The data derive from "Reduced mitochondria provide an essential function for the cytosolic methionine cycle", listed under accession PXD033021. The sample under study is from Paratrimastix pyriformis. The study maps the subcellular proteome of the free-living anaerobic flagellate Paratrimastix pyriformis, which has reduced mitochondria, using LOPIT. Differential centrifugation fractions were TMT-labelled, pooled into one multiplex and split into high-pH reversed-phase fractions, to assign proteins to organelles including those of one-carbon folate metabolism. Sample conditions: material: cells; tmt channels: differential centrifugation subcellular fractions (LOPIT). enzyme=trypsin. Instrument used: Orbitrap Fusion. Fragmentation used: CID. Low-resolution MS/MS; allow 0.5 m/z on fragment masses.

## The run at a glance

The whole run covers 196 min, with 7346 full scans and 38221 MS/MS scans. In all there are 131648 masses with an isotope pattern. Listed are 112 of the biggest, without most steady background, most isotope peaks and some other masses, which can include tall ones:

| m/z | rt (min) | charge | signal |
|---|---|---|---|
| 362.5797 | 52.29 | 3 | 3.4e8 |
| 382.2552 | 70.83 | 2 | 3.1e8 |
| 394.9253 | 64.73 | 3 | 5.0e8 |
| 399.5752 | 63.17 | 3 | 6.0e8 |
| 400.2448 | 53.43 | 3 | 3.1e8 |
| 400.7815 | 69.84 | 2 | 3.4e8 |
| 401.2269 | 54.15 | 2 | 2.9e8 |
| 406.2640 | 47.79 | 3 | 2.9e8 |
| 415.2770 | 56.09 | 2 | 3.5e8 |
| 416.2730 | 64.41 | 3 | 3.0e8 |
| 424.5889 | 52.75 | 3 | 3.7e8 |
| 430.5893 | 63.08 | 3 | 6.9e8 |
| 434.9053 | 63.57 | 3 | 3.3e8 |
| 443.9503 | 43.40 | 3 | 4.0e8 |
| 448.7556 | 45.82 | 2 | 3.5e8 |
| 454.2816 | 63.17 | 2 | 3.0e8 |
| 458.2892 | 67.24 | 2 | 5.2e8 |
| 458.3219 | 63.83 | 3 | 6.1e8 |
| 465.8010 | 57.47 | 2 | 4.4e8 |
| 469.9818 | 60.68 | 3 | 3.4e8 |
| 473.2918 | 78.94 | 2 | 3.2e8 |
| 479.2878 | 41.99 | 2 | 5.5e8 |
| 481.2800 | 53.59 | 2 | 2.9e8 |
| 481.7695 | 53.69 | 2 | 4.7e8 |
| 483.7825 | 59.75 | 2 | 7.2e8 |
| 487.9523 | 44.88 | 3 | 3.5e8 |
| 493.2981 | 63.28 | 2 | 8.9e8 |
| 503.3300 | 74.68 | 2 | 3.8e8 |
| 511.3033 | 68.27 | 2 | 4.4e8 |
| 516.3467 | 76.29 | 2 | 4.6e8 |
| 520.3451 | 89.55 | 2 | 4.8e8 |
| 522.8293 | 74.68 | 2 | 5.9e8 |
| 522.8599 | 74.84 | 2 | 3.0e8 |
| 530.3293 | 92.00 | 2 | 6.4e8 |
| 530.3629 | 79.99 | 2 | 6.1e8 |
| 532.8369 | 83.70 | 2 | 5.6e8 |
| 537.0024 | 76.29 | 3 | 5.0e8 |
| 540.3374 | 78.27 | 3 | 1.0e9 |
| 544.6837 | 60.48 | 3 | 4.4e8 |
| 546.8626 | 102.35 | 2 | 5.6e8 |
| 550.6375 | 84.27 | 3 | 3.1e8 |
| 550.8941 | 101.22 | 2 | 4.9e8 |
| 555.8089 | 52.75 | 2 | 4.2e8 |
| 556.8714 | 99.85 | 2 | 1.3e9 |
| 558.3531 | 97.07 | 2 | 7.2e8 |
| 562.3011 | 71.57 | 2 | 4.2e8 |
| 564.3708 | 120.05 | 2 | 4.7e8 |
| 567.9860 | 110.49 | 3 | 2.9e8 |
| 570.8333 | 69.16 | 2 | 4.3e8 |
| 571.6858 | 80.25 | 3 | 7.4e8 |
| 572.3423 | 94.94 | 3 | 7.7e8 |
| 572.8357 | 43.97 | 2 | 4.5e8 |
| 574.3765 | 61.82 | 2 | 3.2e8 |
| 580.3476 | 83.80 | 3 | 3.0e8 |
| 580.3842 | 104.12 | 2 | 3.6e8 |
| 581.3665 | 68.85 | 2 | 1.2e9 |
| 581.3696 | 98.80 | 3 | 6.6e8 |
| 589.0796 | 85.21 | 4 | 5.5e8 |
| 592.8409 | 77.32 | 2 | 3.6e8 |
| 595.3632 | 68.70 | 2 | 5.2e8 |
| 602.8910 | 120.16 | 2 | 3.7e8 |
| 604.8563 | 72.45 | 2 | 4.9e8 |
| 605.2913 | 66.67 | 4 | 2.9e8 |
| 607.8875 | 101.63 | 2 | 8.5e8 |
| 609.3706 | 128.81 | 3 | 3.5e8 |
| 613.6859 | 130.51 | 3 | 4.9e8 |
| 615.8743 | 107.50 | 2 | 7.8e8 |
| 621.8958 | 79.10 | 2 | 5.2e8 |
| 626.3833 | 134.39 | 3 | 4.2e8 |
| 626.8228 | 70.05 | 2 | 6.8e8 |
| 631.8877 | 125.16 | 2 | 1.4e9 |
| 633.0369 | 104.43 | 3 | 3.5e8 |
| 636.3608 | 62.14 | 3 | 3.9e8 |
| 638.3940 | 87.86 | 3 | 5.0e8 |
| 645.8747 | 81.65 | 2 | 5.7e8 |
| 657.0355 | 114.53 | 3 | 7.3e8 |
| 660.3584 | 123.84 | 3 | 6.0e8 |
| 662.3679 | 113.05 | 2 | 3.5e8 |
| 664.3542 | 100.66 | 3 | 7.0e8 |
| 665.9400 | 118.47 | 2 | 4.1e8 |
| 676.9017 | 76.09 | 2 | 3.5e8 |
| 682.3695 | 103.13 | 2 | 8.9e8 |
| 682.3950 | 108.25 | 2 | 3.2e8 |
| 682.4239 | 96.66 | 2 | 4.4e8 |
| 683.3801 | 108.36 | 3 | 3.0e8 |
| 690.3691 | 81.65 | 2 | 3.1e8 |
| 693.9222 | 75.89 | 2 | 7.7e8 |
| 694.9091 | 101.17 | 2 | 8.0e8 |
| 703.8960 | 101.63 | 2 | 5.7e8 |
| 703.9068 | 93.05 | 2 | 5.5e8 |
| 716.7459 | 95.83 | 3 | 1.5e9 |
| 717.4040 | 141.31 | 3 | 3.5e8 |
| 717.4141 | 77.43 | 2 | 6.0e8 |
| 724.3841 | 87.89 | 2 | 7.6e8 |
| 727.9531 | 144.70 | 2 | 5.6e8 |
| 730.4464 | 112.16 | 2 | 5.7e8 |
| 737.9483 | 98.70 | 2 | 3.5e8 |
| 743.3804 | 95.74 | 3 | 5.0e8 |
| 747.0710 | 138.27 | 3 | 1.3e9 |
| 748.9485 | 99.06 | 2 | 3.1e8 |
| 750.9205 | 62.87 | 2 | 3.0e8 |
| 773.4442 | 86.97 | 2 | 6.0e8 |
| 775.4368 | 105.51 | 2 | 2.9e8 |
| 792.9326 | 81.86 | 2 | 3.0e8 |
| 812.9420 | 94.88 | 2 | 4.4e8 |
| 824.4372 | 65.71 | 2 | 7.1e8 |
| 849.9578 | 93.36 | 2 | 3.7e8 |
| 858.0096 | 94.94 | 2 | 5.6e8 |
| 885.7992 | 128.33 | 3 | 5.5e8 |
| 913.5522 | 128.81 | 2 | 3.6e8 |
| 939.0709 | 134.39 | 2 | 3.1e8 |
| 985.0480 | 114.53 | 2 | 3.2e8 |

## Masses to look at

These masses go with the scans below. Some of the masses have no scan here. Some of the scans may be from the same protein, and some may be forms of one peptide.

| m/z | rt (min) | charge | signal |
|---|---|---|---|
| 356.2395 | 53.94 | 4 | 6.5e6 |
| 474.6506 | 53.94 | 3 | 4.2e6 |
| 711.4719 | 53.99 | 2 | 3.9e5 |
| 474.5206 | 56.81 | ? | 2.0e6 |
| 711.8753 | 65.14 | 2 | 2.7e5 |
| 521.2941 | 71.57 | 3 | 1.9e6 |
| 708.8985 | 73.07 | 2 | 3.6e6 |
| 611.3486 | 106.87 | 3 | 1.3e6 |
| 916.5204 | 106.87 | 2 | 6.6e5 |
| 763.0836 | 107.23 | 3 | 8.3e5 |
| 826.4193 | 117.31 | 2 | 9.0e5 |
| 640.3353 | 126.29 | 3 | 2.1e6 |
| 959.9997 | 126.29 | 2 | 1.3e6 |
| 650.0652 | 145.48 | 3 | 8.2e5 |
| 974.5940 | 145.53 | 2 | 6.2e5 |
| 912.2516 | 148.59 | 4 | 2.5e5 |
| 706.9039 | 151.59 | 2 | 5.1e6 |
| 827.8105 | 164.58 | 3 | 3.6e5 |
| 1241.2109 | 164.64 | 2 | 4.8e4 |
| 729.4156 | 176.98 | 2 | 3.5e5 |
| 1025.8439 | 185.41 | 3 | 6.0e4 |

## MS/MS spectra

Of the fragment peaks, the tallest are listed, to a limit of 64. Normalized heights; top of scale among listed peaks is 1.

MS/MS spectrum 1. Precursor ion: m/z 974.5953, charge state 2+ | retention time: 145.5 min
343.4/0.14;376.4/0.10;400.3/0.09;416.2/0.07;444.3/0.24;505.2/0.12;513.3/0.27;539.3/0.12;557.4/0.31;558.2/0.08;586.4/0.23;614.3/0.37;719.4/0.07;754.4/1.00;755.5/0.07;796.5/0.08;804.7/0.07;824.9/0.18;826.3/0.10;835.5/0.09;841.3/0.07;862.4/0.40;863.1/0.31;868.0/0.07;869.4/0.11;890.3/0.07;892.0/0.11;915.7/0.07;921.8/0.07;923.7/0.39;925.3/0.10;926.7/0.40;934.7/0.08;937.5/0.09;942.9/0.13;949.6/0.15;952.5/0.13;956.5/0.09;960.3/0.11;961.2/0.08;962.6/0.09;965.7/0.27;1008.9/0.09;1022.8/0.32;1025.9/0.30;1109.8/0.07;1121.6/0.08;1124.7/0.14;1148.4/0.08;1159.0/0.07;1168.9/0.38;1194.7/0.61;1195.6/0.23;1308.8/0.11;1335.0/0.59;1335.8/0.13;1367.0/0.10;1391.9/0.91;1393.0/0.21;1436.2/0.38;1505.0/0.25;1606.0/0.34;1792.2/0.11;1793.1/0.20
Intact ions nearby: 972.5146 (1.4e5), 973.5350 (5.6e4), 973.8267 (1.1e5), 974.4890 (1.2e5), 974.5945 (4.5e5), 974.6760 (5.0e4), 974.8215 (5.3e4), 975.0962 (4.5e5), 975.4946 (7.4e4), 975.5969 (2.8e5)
Match: [TMT6plex]-LTLGPIVVGDLQPVAAR, probability 99%
Source protein: Uncharacterized protein (PAPYR_10252, A0ABQ8UDJ5)
Ion assignments: 343.4 b1, 444.3 b2, 513.3 y5 or y10++, 539.3 b3-H2O, 557.4 b3, 558.2 b3 M+1, 586.4 a4, 614.3 b4, 754.4 y7, 755.5 y7 M+1, 796.5 a6, 824.9 b6, 869.4 y8, 923.7 b7, 926.7 y9, 965.7 parent-H2O++, 1022.8 b8, 1025.9 y10, 1124.7 y11, 1194.7 b10, 1195.6 b10 M+1, 1335.0 y13, 1335.8 y13 M+1, 1391.9 y14, 1393.0 y14 M+1, 1436.2 b12, 1505.0 y15, 1606.0 y16

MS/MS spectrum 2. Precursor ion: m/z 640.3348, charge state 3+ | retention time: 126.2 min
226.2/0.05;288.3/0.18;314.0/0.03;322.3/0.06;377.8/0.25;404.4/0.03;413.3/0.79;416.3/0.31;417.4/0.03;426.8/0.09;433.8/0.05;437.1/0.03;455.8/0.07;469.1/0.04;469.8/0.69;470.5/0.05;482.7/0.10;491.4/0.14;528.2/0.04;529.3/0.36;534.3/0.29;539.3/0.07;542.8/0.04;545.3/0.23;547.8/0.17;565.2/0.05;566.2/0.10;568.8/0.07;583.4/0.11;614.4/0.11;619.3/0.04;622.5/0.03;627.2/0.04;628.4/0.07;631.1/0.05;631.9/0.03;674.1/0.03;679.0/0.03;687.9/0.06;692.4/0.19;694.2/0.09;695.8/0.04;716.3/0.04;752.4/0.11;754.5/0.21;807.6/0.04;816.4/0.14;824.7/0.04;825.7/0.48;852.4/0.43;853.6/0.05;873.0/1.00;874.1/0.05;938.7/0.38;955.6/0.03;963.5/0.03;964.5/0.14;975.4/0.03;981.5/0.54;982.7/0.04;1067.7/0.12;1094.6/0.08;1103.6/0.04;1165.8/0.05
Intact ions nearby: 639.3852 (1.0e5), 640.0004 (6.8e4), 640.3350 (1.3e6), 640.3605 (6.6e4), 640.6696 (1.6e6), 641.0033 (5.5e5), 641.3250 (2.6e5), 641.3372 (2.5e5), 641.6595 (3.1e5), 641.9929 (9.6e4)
Match: [TMT6plex]-GELPQAIEC[Carbamidomethyl]FEQIR, probability 99%
Source protein: MFS-type transporter (PAPYR_2293, A0ABQ8UQ13)
Ion assignments: 288.3 y2, 377.8 b5++, 413.3 b6++, 416.3 y3 or b2, 426.8 y6++, 469.8 b7++, 491.4 y7++, 529.3 b3, 534.3 b8++, 545.3 y4, 547.8 y8++, 583.4 y9++, 614.4 b9++, 679.0 b10-H2O++, 692.4 y5, 752.4 y12++ or b11++, 754.5 b5, 816.4 b12++, 825.7 b6, 852.4 y6, 873.0 b13++, 938.7 b7, 963.5 y7-H2O, 964.5 y7-NH3, 981.5 y7, 982.7 y7 M+1, 1067.7 b8, 1094.6 y8, 1165.8 y9

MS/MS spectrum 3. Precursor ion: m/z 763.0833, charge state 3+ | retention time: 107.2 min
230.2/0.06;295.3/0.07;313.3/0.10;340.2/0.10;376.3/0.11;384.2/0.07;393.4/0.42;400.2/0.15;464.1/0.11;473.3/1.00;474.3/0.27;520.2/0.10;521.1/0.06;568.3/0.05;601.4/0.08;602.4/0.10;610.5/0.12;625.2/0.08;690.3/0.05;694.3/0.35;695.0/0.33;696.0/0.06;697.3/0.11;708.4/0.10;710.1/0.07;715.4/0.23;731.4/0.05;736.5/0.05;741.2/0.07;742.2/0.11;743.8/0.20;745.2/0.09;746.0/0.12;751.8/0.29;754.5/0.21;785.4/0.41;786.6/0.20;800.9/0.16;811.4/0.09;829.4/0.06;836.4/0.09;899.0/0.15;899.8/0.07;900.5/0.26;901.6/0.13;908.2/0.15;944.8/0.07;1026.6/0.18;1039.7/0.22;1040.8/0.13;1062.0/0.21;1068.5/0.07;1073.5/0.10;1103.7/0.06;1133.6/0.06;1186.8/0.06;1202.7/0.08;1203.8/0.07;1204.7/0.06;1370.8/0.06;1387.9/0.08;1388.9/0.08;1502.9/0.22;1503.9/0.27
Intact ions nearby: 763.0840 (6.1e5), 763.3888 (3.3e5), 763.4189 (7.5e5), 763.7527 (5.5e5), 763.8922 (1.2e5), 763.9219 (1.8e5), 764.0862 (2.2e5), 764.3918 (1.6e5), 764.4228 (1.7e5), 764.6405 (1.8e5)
Match: [TMT6plex]-GIPISDNIYNADPSQPK[TMT6plex], probability 99%
Source protein: Cation channel sperm-associated protein subunit beta (PAPYR_9022, A0ABQ8U9G5)
Ion assignments: 376.3 y1, 393.4 y5++, 400.2 b2, 473.3 y2, 474.3 y2 M+1, 520.2 b8++, 601.4 y3, 610.5 b4, 625.2 y9++, 694.3 b11++, 697.3 b5, 751.8 b12++, 785.4 y5, 786.6 y5 M+1, 800.9 b13++, 899.0 b15-H2O++, 900.5 y6, 901.6 y6 M+1, 908.2 b15++, 944.8 y15++, 1039.7 b8, 1040.8 b8 M+1, 1068.5 y8-NH3, 1202.7 b9, 1203.8 b9 M+1, 1370.8 b11-NH3, 1387.9 b11, 1388.9 b11 M+1, 1502.9 b12

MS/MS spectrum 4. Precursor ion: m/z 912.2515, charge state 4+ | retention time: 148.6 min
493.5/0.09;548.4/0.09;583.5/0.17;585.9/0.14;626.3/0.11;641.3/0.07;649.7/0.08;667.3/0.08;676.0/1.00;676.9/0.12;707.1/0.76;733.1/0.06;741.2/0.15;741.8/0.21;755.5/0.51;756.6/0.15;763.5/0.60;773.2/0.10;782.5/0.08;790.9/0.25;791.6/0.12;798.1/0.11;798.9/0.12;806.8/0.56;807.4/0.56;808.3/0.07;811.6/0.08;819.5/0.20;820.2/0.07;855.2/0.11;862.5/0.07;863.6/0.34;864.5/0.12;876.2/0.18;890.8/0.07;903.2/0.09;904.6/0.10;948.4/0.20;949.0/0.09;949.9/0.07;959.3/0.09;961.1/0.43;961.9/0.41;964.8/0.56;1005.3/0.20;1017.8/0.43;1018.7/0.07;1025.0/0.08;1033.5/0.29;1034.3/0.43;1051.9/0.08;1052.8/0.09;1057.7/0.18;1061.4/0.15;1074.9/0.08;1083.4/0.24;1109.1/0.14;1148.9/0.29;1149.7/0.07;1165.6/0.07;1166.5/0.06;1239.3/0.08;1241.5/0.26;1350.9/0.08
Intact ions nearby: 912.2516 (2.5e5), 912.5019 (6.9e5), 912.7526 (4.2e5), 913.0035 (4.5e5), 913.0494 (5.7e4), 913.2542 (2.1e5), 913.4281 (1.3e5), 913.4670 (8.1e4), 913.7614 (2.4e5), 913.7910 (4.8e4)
Match: [TMT6plex]-VLALEPQNANAMVGLAVLSLNQGQADHNATK[TMT6plex], probability 99%
Source protein: MFS-type transporter (PAPYR_2293, A0ABQ8UQ13)
Ion assignments: 493.5 y7++, 548.4 y3, 585.9 y9++, 626.3 b4, 676.0 b11++, 707.1 y11++, 755.5 b5, 756.6 b5 M+1, 763.5 y12++, 782.5 y5-NH3, 863.6 y14++, 876.2 b15++, 948.4 y16++, 961.1 b17++, 964.8 y26+++, 1005.3 y17++, 1017.8 b18++, 1033.5 y18++, 1061.4 b19++, 1083.4 y19++, 1148.9 y20++, 1241.5 y22++, 1350.9 b11

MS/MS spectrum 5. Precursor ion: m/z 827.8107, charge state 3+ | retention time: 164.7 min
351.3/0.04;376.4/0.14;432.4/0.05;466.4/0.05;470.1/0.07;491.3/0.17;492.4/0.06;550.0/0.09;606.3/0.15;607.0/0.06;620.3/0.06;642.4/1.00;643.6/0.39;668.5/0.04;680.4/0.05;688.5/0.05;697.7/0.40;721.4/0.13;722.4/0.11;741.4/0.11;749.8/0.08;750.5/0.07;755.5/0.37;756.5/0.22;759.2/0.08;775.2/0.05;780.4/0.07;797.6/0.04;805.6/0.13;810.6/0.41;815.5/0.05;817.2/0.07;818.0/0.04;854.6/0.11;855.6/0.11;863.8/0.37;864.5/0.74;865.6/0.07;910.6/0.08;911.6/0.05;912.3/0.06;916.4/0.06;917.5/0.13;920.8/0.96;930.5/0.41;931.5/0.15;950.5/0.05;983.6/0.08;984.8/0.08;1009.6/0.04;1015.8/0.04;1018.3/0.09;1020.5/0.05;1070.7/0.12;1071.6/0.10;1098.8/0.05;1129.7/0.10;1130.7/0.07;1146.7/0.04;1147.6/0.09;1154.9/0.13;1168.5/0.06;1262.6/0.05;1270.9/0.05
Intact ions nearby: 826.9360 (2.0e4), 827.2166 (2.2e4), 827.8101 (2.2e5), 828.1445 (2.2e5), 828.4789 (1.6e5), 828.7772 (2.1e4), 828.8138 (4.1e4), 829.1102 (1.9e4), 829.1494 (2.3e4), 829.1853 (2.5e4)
Match: [TMT6plex]-DSASLQVPALSISEVLPLTGVR, probability 90%
Source protein: Cation channel sperm-associated protein subunit beta (PAPYR_9022, A0ABQ8U9G5)
Ion assignments: 550.0 b9++, 642.4 y6, 643.6 y6 M+1, 697.7 b12-H2O++, 741.4 b13-H2O++ or b13-NH3++, 749.8 b13++, 755.5 y7, 756.5 y7 M+1, 805.6 b14-H2O++, 854.6 y8, 864.5 b15++, 920.8 b16++, 930.5 b7, 931.5 b7 M+1, 983.6 y9, 1009.6 b8-H2O, 1070.7 y10, 1071.6 y10 M+1, 1098.8 b9, 1270.9 y12

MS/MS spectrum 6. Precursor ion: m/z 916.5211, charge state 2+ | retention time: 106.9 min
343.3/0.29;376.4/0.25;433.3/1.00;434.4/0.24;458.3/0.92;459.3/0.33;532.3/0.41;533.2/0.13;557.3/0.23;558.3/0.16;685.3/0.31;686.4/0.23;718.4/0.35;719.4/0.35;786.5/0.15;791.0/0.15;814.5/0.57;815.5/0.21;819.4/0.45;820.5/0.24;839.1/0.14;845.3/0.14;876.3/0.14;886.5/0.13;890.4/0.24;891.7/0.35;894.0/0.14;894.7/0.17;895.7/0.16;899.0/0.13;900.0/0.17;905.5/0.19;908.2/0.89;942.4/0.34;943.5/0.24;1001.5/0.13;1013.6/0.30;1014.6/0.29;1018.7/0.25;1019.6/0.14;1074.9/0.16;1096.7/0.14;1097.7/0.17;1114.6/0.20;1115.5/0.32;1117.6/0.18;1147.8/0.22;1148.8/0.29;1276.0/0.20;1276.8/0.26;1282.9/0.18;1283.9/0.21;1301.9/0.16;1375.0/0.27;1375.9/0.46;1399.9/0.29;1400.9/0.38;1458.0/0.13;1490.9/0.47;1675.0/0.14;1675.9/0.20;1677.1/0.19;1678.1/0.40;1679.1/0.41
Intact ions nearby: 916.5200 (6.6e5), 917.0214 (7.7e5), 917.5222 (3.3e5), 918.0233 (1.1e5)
Match: [TMT6plex]-IDVQEQATWVGK[TMT6plex], probability 99%
Source protein: MFS-type transporter (PAPYR_2293, A0ABQ8UQ13)
Ion assignments: 343.3 b1, 376.4 y1, 433.3 y2, 434.4 y2 M+1, 458.3 b2, 459.3 b2 M+1, 532.3 y3, 533.2 y3 M+1, 557.3 b3, 685.3 b4, 718.4 y4, 786.5 a5, 814.5 b5, 815.5 b5 M+1, 819.4 y5, 820.5 y5 M+1, 890.4 y6, 942.4 b6, 943.5 b6 M+1, 1001.5 y7-NH3, 1013.6 b7, 1018.7 y7, 1019.6 y7 M+1, 1096.7 b8-H2O, 1097.7 b8-NH3, 1114.6 b8, 1147.8 y8, 1375.0 y10, 1399.9 b10

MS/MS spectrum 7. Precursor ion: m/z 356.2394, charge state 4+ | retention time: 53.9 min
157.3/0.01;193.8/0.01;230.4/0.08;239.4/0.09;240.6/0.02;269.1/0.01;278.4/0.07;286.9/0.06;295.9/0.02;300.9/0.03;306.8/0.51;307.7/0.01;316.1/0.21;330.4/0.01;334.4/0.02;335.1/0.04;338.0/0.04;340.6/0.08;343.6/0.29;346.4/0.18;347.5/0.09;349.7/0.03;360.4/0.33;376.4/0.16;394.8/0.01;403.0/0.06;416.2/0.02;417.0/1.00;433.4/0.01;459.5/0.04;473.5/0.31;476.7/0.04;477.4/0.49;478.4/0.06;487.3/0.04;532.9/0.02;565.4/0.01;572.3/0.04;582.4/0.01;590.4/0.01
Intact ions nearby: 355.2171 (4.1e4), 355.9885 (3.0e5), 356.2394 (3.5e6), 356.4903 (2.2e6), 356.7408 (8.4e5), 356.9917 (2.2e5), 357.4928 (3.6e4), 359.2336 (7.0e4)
Match: [TMT6plex]-RPVHLLTK[TMT6plex], probability 99%
Source protein: 60S ribosomal protein L7 (PAPYR_6524, A0ABQ8UI34)
Ion assignments: 239.4 y2++, 316.1 b6+++, 346.4 y7+++, 360.4 b4++, 376.4 y1, 417.0 b5++, 473.5 b6++, 477.4 y2, 478.4 y2 M+1, 572.3 y3-H2O

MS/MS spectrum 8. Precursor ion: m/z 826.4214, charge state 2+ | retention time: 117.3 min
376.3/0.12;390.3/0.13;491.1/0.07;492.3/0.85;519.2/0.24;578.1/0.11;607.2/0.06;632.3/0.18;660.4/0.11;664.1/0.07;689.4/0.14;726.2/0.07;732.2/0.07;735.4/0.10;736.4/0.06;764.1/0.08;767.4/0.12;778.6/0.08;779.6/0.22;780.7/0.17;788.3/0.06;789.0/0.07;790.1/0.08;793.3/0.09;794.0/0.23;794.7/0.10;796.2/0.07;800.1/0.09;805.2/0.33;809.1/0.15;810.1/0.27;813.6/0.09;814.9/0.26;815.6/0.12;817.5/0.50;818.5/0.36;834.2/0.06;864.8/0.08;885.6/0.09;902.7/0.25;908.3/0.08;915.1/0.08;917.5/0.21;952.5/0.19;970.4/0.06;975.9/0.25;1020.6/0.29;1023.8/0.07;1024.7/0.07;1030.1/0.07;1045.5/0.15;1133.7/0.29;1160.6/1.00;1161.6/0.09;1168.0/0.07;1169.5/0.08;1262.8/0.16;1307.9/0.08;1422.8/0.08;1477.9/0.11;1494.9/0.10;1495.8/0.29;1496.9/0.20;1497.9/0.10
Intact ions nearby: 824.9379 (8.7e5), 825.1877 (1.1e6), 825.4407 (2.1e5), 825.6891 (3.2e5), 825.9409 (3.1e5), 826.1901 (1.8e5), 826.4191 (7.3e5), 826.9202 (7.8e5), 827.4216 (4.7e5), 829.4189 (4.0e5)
Match: [TMT6plex]-C[Carbamidomethyl]ELGEVQDFLGR, probability 99%
Source protein: Uncharacterized protein (PAPYR_10252, A0ABQ8UDJ5)
Ion assignments: 390.3 b1, 492.3 y4, 519.2 b2, 632.3 b3, 689.4 b4, 735.4 y6, 817.5 parent-H2O++, 917.5 b6, 1020.6 y9, 1045.5 b7, 1133.7 y10, 1160.6 b8, 1161.6 b8 M+1, 1262.8 y11, 1307.9 b9

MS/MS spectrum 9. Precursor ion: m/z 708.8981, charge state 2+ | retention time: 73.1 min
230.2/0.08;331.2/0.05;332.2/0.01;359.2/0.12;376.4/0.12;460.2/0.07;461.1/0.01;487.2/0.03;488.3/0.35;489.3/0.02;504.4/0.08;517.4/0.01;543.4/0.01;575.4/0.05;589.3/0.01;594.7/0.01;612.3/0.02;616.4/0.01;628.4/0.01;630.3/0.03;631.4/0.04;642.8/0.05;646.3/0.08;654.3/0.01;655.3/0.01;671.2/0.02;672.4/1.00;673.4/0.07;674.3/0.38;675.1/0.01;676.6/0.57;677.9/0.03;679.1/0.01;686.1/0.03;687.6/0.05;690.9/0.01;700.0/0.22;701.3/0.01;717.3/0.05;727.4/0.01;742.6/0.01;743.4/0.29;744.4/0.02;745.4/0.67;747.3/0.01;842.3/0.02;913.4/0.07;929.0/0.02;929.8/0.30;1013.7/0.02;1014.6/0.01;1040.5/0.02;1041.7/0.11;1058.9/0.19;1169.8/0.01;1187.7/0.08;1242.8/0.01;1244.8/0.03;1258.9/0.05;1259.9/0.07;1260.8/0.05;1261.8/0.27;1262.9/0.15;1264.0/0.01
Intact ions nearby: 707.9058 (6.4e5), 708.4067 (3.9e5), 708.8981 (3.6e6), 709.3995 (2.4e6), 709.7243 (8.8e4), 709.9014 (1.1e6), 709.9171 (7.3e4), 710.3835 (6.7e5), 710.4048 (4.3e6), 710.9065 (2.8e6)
Match: [TMT6plex]-EEWAPAQK[TMT6plex], probability 99%
Source protein: MFS-type transporter (PAPYR_2293, A0ABQ8UQ13)
Ion assignments: 331.2 a1, 359.2 b1, 376.4 y1, 460.2 a2, 487.2 y2-NH3, 488.3 b2, 489.3 b2 M+1, 504.4 y2, 575.4 y3, 646.3 a3, 672.4 y4, 673.4 y4 M+1, 674.3 b3, 675.1 b3 M+1, 700.0 parent-H2O++, 743.4 y5, 744.4 y5 M+1, 745.4 b4, 913.4 b6, 929.8 y6, 1041.7 b7 or y7-NH3, 1058.9 y7

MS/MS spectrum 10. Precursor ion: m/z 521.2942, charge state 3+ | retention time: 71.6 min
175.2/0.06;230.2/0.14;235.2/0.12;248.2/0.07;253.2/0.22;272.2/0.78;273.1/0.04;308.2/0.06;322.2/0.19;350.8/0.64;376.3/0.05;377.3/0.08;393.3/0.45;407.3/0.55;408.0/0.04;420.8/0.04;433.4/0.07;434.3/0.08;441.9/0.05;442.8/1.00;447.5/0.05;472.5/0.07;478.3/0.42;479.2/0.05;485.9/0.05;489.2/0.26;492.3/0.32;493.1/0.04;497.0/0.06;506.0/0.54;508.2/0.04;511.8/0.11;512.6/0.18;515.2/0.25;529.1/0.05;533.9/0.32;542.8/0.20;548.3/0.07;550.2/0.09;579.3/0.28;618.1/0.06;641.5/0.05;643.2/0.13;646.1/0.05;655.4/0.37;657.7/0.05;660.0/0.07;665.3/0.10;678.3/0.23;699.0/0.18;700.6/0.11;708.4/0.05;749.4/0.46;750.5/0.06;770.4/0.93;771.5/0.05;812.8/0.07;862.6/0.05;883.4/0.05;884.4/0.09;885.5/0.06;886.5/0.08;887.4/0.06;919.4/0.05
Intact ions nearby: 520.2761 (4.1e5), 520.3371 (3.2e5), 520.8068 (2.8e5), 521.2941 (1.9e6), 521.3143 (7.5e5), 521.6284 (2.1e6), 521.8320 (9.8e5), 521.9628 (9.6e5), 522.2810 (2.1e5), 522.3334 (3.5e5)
Match: [TMT6plex]-IYHGIAVTPQPH, probability 99%
Source protein: MFS-type transporter (PAPYR_2293, A0ABQ8UQ13)
Ion assignments: 235.2 y2-H2O, 253.2 y2, 322.2 b3++, 350.8 b4++, 407.3 b5++ or y11+++, 442.8 b6++, 478.3 y4, 479.2 y4 M+1, 492.3 b7++, 533.9 b8-H2O++, 542.8 b8++, 579.3 y5, 643.2 b3, 655.4 b10++, 678.3 y6, 700.6 b4, 749.4 y7, 750.5 y7 M+1, 862.6 y8, 884.4 b6, 885.5 b6 M+1, 919.4 y9

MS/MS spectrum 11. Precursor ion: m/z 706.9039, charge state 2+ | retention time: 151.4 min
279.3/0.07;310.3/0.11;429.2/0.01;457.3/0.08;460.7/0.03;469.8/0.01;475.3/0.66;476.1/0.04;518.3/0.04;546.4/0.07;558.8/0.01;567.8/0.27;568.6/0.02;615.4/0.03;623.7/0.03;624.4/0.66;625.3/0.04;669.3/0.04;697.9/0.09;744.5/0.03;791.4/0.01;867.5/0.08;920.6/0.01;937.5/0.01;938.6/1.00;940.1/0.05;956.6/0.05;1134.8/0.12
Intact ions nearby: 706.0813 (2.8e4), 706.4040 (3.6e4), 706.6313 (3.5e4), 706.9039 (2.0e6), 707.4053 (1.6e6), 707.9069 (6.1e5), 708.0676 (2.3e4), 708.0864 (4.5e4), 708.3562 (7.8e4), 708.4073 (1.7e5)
Match: [TMT6plex]-NIPDPTAPVLF, probability 99%
Source protein: 60S ribosomal protein L7 (PAPYR_6524, A0ABQ8UI34)
Ion assignments: 279.3 y2, 475.3 y4, 476.1 y4 M+1, 546.4 y5, 669.3 b4, 697.9 parent-H2O++, 744.5 y7, 867.5 b6, 920.6 b7-H2O, 938.6 b7, 956.6 y9, 1134.8 b9

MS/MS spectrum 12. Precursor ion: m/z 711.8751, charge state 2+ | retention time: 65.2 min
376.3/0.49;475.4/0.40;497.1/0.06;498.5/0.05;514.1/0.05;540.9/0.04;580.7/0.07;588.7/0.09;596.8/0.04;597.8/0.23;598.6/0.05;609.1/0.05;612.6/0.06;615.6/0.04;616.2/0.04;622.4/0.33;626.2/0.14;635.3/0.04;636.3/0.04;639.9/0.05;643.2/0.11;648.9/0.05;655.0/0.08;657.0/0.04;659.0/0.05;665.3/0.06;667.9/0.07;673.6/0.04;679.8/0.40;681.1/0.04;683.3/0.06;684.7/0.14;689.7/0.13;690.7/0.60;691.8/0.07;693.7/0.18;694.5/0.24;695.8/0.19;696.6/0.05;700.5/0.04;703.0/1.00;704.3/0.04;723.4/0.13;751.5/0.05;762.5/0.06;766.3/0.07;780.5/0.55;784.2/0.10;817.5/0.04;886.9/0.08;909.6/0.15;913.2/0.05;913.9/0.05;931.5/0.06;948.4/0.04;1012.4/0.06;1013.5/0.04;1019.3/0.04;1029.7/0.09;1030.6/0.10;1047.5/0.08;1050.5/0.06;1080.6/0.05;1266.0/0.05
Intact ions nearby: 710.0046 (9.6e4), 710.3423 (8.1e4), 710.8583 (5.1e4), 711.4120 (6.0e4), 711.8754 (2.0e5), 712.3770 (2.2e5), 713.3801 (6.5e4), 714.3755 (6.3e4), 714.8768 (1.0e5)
Match: LDNGNEGTFVK[TMT6plex], probability 99%
Source protein: 60S ribosomal protein L7 (PAPYR_6524, A0ABQ8UI34)
Ion assignments: 376.3 y1, 475.4 y2, 514.1 b5, 540.9 y8++, 597.8 y9++, 622.4 y3, 626.2 b6-NH3, 643.2 b6, 683.3 b7-NH3, 703.0 parent-H2O++, 723.4 y4, 762.5 y5-H2O, 780.5 y5, 784.2 b8-NH3, 909.6 y6, 931.5 b9-NH3, 948.4 b9, 1047.5 b10, 1080.6 y8

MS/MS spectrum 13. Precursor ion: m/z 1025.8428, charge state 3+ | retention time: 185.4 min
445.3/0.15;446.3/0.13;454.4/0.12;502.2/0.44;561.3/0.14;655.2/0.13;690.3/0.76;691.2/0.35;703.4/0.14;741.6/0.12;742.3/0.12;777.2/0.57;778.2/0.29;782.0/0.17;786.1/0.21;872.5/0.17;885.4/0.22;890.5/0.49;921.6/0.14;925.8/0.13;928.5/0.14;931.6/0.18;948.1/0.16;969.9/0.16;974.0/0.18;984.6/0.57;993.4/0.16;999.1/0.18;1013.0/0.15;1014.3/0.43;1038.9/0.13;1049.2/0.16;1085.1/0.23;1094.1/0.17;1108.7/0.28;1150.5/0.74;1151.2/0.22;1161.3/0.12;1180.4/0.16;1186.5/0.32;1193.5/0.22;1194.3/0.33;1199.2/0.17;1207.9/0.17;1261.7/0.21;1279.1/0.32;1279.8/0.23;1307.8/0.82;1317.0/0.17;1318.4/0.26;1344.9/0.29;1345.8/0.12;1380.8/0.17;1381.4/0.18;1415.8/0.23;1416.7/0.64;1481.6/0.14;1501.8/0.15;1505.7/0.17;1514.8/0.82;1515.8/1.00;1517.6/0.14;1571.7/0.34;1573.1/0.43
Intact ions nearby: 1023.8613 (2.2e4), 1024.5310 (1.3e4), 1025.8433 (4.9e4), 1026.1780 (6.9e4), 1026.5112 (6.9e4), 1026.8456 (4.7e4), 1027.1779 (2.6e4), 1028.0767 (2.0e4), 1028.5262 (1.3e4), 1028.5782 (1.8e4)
Match: [TMT6plex]-FFMLDGC[Carbamidomethyl]DEAVGPSLVAFLSSTGGAAAR, probability 90%
Source protein: Uncharacterized protein (PAPYR_10252, A0ABQ8UDJ5)
Ion assignments: 445.3 y5, 502.2 y6, 655.2 b3, 690.3 y8, 691.2 y8 M+1, 777.2 y9, 778.2 y9 M+1, 872.5 y10-H2O, 890.5 y10, 984.6 b16++, 1108.7 y12, 1150.5 b19++, 1193.5 b20++, 1207.9 y13, 1344.9 b24++ or b9, 1415.8 b10 or b26++, 1514.8 b11, 1571.7 b12

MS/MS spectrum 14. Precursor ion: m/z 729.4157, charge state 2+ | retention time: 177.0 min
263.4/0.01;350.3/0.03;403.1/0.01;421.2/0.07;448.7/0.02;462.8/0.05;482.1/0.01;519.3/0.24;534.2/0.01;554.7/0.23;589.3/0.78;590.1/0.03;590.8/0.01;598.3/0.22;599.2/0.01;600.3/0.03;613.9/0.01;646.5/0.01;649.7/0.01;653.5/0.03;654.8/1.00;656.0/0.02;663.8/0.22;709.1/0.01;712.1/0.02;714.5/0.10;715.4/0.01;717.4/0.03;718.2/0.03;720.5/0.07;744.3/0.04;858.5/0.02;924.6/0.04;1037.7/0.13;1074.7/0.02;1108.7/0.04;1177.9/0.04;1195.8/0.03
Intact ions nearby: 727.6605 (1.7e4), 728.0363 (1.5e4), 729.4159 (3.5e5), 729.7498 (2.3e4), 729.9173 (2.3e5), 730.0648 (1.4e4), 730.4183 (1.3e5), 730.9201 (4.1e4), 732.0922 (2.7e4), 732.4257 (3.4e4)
Match: [TMT6plex]-ADAINPLIASML, probability 90%
Source protein: 60S ribosomal protein L7 (PAPYR_6524, A0ABQ8UI34)
Ion assignments: 350.3 y3, 421.2 y4, 600.3 b4, 714.5 b5, 715.4 b5 M+1, 720.5 parent-H2O++, 924.6 b7, 1037.7 b8, 1108.7 b9, 1195.8 b10

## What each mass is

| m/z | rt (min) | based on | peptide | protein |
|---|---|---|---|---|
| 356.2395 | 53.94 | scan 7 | [TMT6plex]-RPVHLLTK[TMT6plex] | 60S ribosomal protein L7 (A0ABQ8UI34) |
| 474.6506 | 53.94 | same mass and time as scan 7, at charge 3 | [TMT6plex]-RPVHLLTK[TMT6plex] | 60S ribosomal protein L7 (A0ABQ8UI34) |
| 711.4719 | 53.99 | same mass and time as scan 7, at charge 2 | [TMT6plex]-RPVHLLTK[TMT6plex] | 60S ribosomal protein L7 (A0ABQ8UI34) |
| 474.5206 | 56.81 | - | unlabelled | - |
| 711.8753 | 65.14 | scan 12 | LDNGNEGTFVK[TMT6plex] | 60S ribosomal protein L7 (A0ABQ8UI34) |
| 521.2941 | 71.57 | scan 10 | [TMT6plex]-IYHGIAVTPQPH | MFS-type transporter (A0ABQ8UQ13) |
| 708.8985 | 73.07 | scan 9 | [TMT6plex]-EEWAPAQK[TMT6plex] | MFS-type transporter (A0ABQ8UQ13) |
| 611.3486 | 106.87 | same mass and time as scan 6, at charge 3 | [TMT6plex]-IDVQEQATWVGK[TMT6plex] | MFS-type transporter (A0ABQ8UQ13) |
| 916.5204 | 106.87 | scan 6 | [TMT6plex]-IDVQEQATWVGK[TMT6plex] | MFS-type transporter (A0ABQ8UQ13) |
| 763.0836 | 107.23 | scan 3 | [TMT6plex]-GIPISDNIYNADPSQPK[TMT6plex] | Cation channel sperm-associated protein subunit beta (A0ABQ8U9G5) |
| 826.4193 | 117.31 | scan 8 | [TMT6plex]-C[Carbamidomethyl]ELGEVQDFLGR | Uncharacterized protein (A0ABQ8UDJ5) |
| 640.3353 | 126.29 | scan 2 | [TMT6plex]-GELPQAIEC[Carbamidomethyl]FEQIR | MFS-type transporter (A0ABQ8UQ13) |
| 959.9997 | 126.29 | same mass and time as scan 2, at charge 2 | [TMT6plex]-GELPQAIEC[Carbamidomethyl]FEQIR | MFS-type transporter (A0ABQ8UQ13) |
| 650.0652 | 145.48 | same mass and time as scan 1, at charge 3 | [TMT6plex]-LTLGPIVVGDLQPVAAR | Uncharacterized protein (A0ABQ8UDJ5) |
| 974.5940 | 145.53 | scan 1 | [TMT6plex]-LTLGPIVVGDLQPVAAR | Uncharacterized protein (A0ABQ8UDJ5) |
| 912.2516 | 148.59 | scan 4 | [TMT6plex]-VLALEPQNANAMVGLAVLSLNQGQADHNATK[TMT6plex] | MFS-type transporter (A0ABQ8UQ13) |
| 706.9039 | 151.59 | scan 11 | [TMT6plex]-NIPDPTAPVLF | 60S ribosomal protein L7 (A0ABQ8UI34) |
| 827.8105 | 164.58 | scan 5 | [TMT6plex]-DSASLQVPALSISEVLPLTGVR | Cation channel sperm-associated protein subunit beta (A0ABQ8U9G5) |
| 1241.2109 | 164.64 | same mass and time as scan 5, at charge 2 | [TMT6plex]-DSASLQVPALSISEVLPLTGVR | Cation channel sperm-associated protein subunit beta (A0ABQ8U9G5) |
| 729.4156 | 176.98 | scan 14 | [TMT6plex]-ADAINPLIASML | 60S ribosomal protein L7 (A0ABQ8UI34) |
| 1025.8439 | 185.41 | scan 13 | [TMT6plex]-FFMLDGC[Carbamidomethyl]DEAVGPSLVAFLSSTGGAAAR | Uncharacterized protein (A0ABQ8UDJ5) |

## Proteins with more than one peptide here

- Scans 1, 8 and 13: 3 peptides of Uncharacterized protein (PAPYR_10252, A0ABQ8UDJ5). These scans cover residues 322-333, 340-356 and 699-726 of its 850 residues.
- Scans 2, 4, 6, 9 and 10: 5 peptides of MFS-type transporter (PAPYR_2293, A0ABQ8UQ13). These scans cover residues 960-971, 1060-1090, 1192-1205, 1458-1465 and 1804-1815 of its 2582 residues.
- Scans 3 and 5: 2 peptides of Cation channel sperm-associated protein subunit beta (PAPYR_9022, A0ABQ8U9G5). These scans cover residues 419-440 and 1134-1150 of its 1337 residues.
- Scans 7, 11, 12 and 14: 4 peptides of 60S ribosomal protein L7 (PAPYR_6524, A0ABQ8UI34). These scans cover residues 80-90, 113-123, 223-230 and 237-248 of its 248 residues.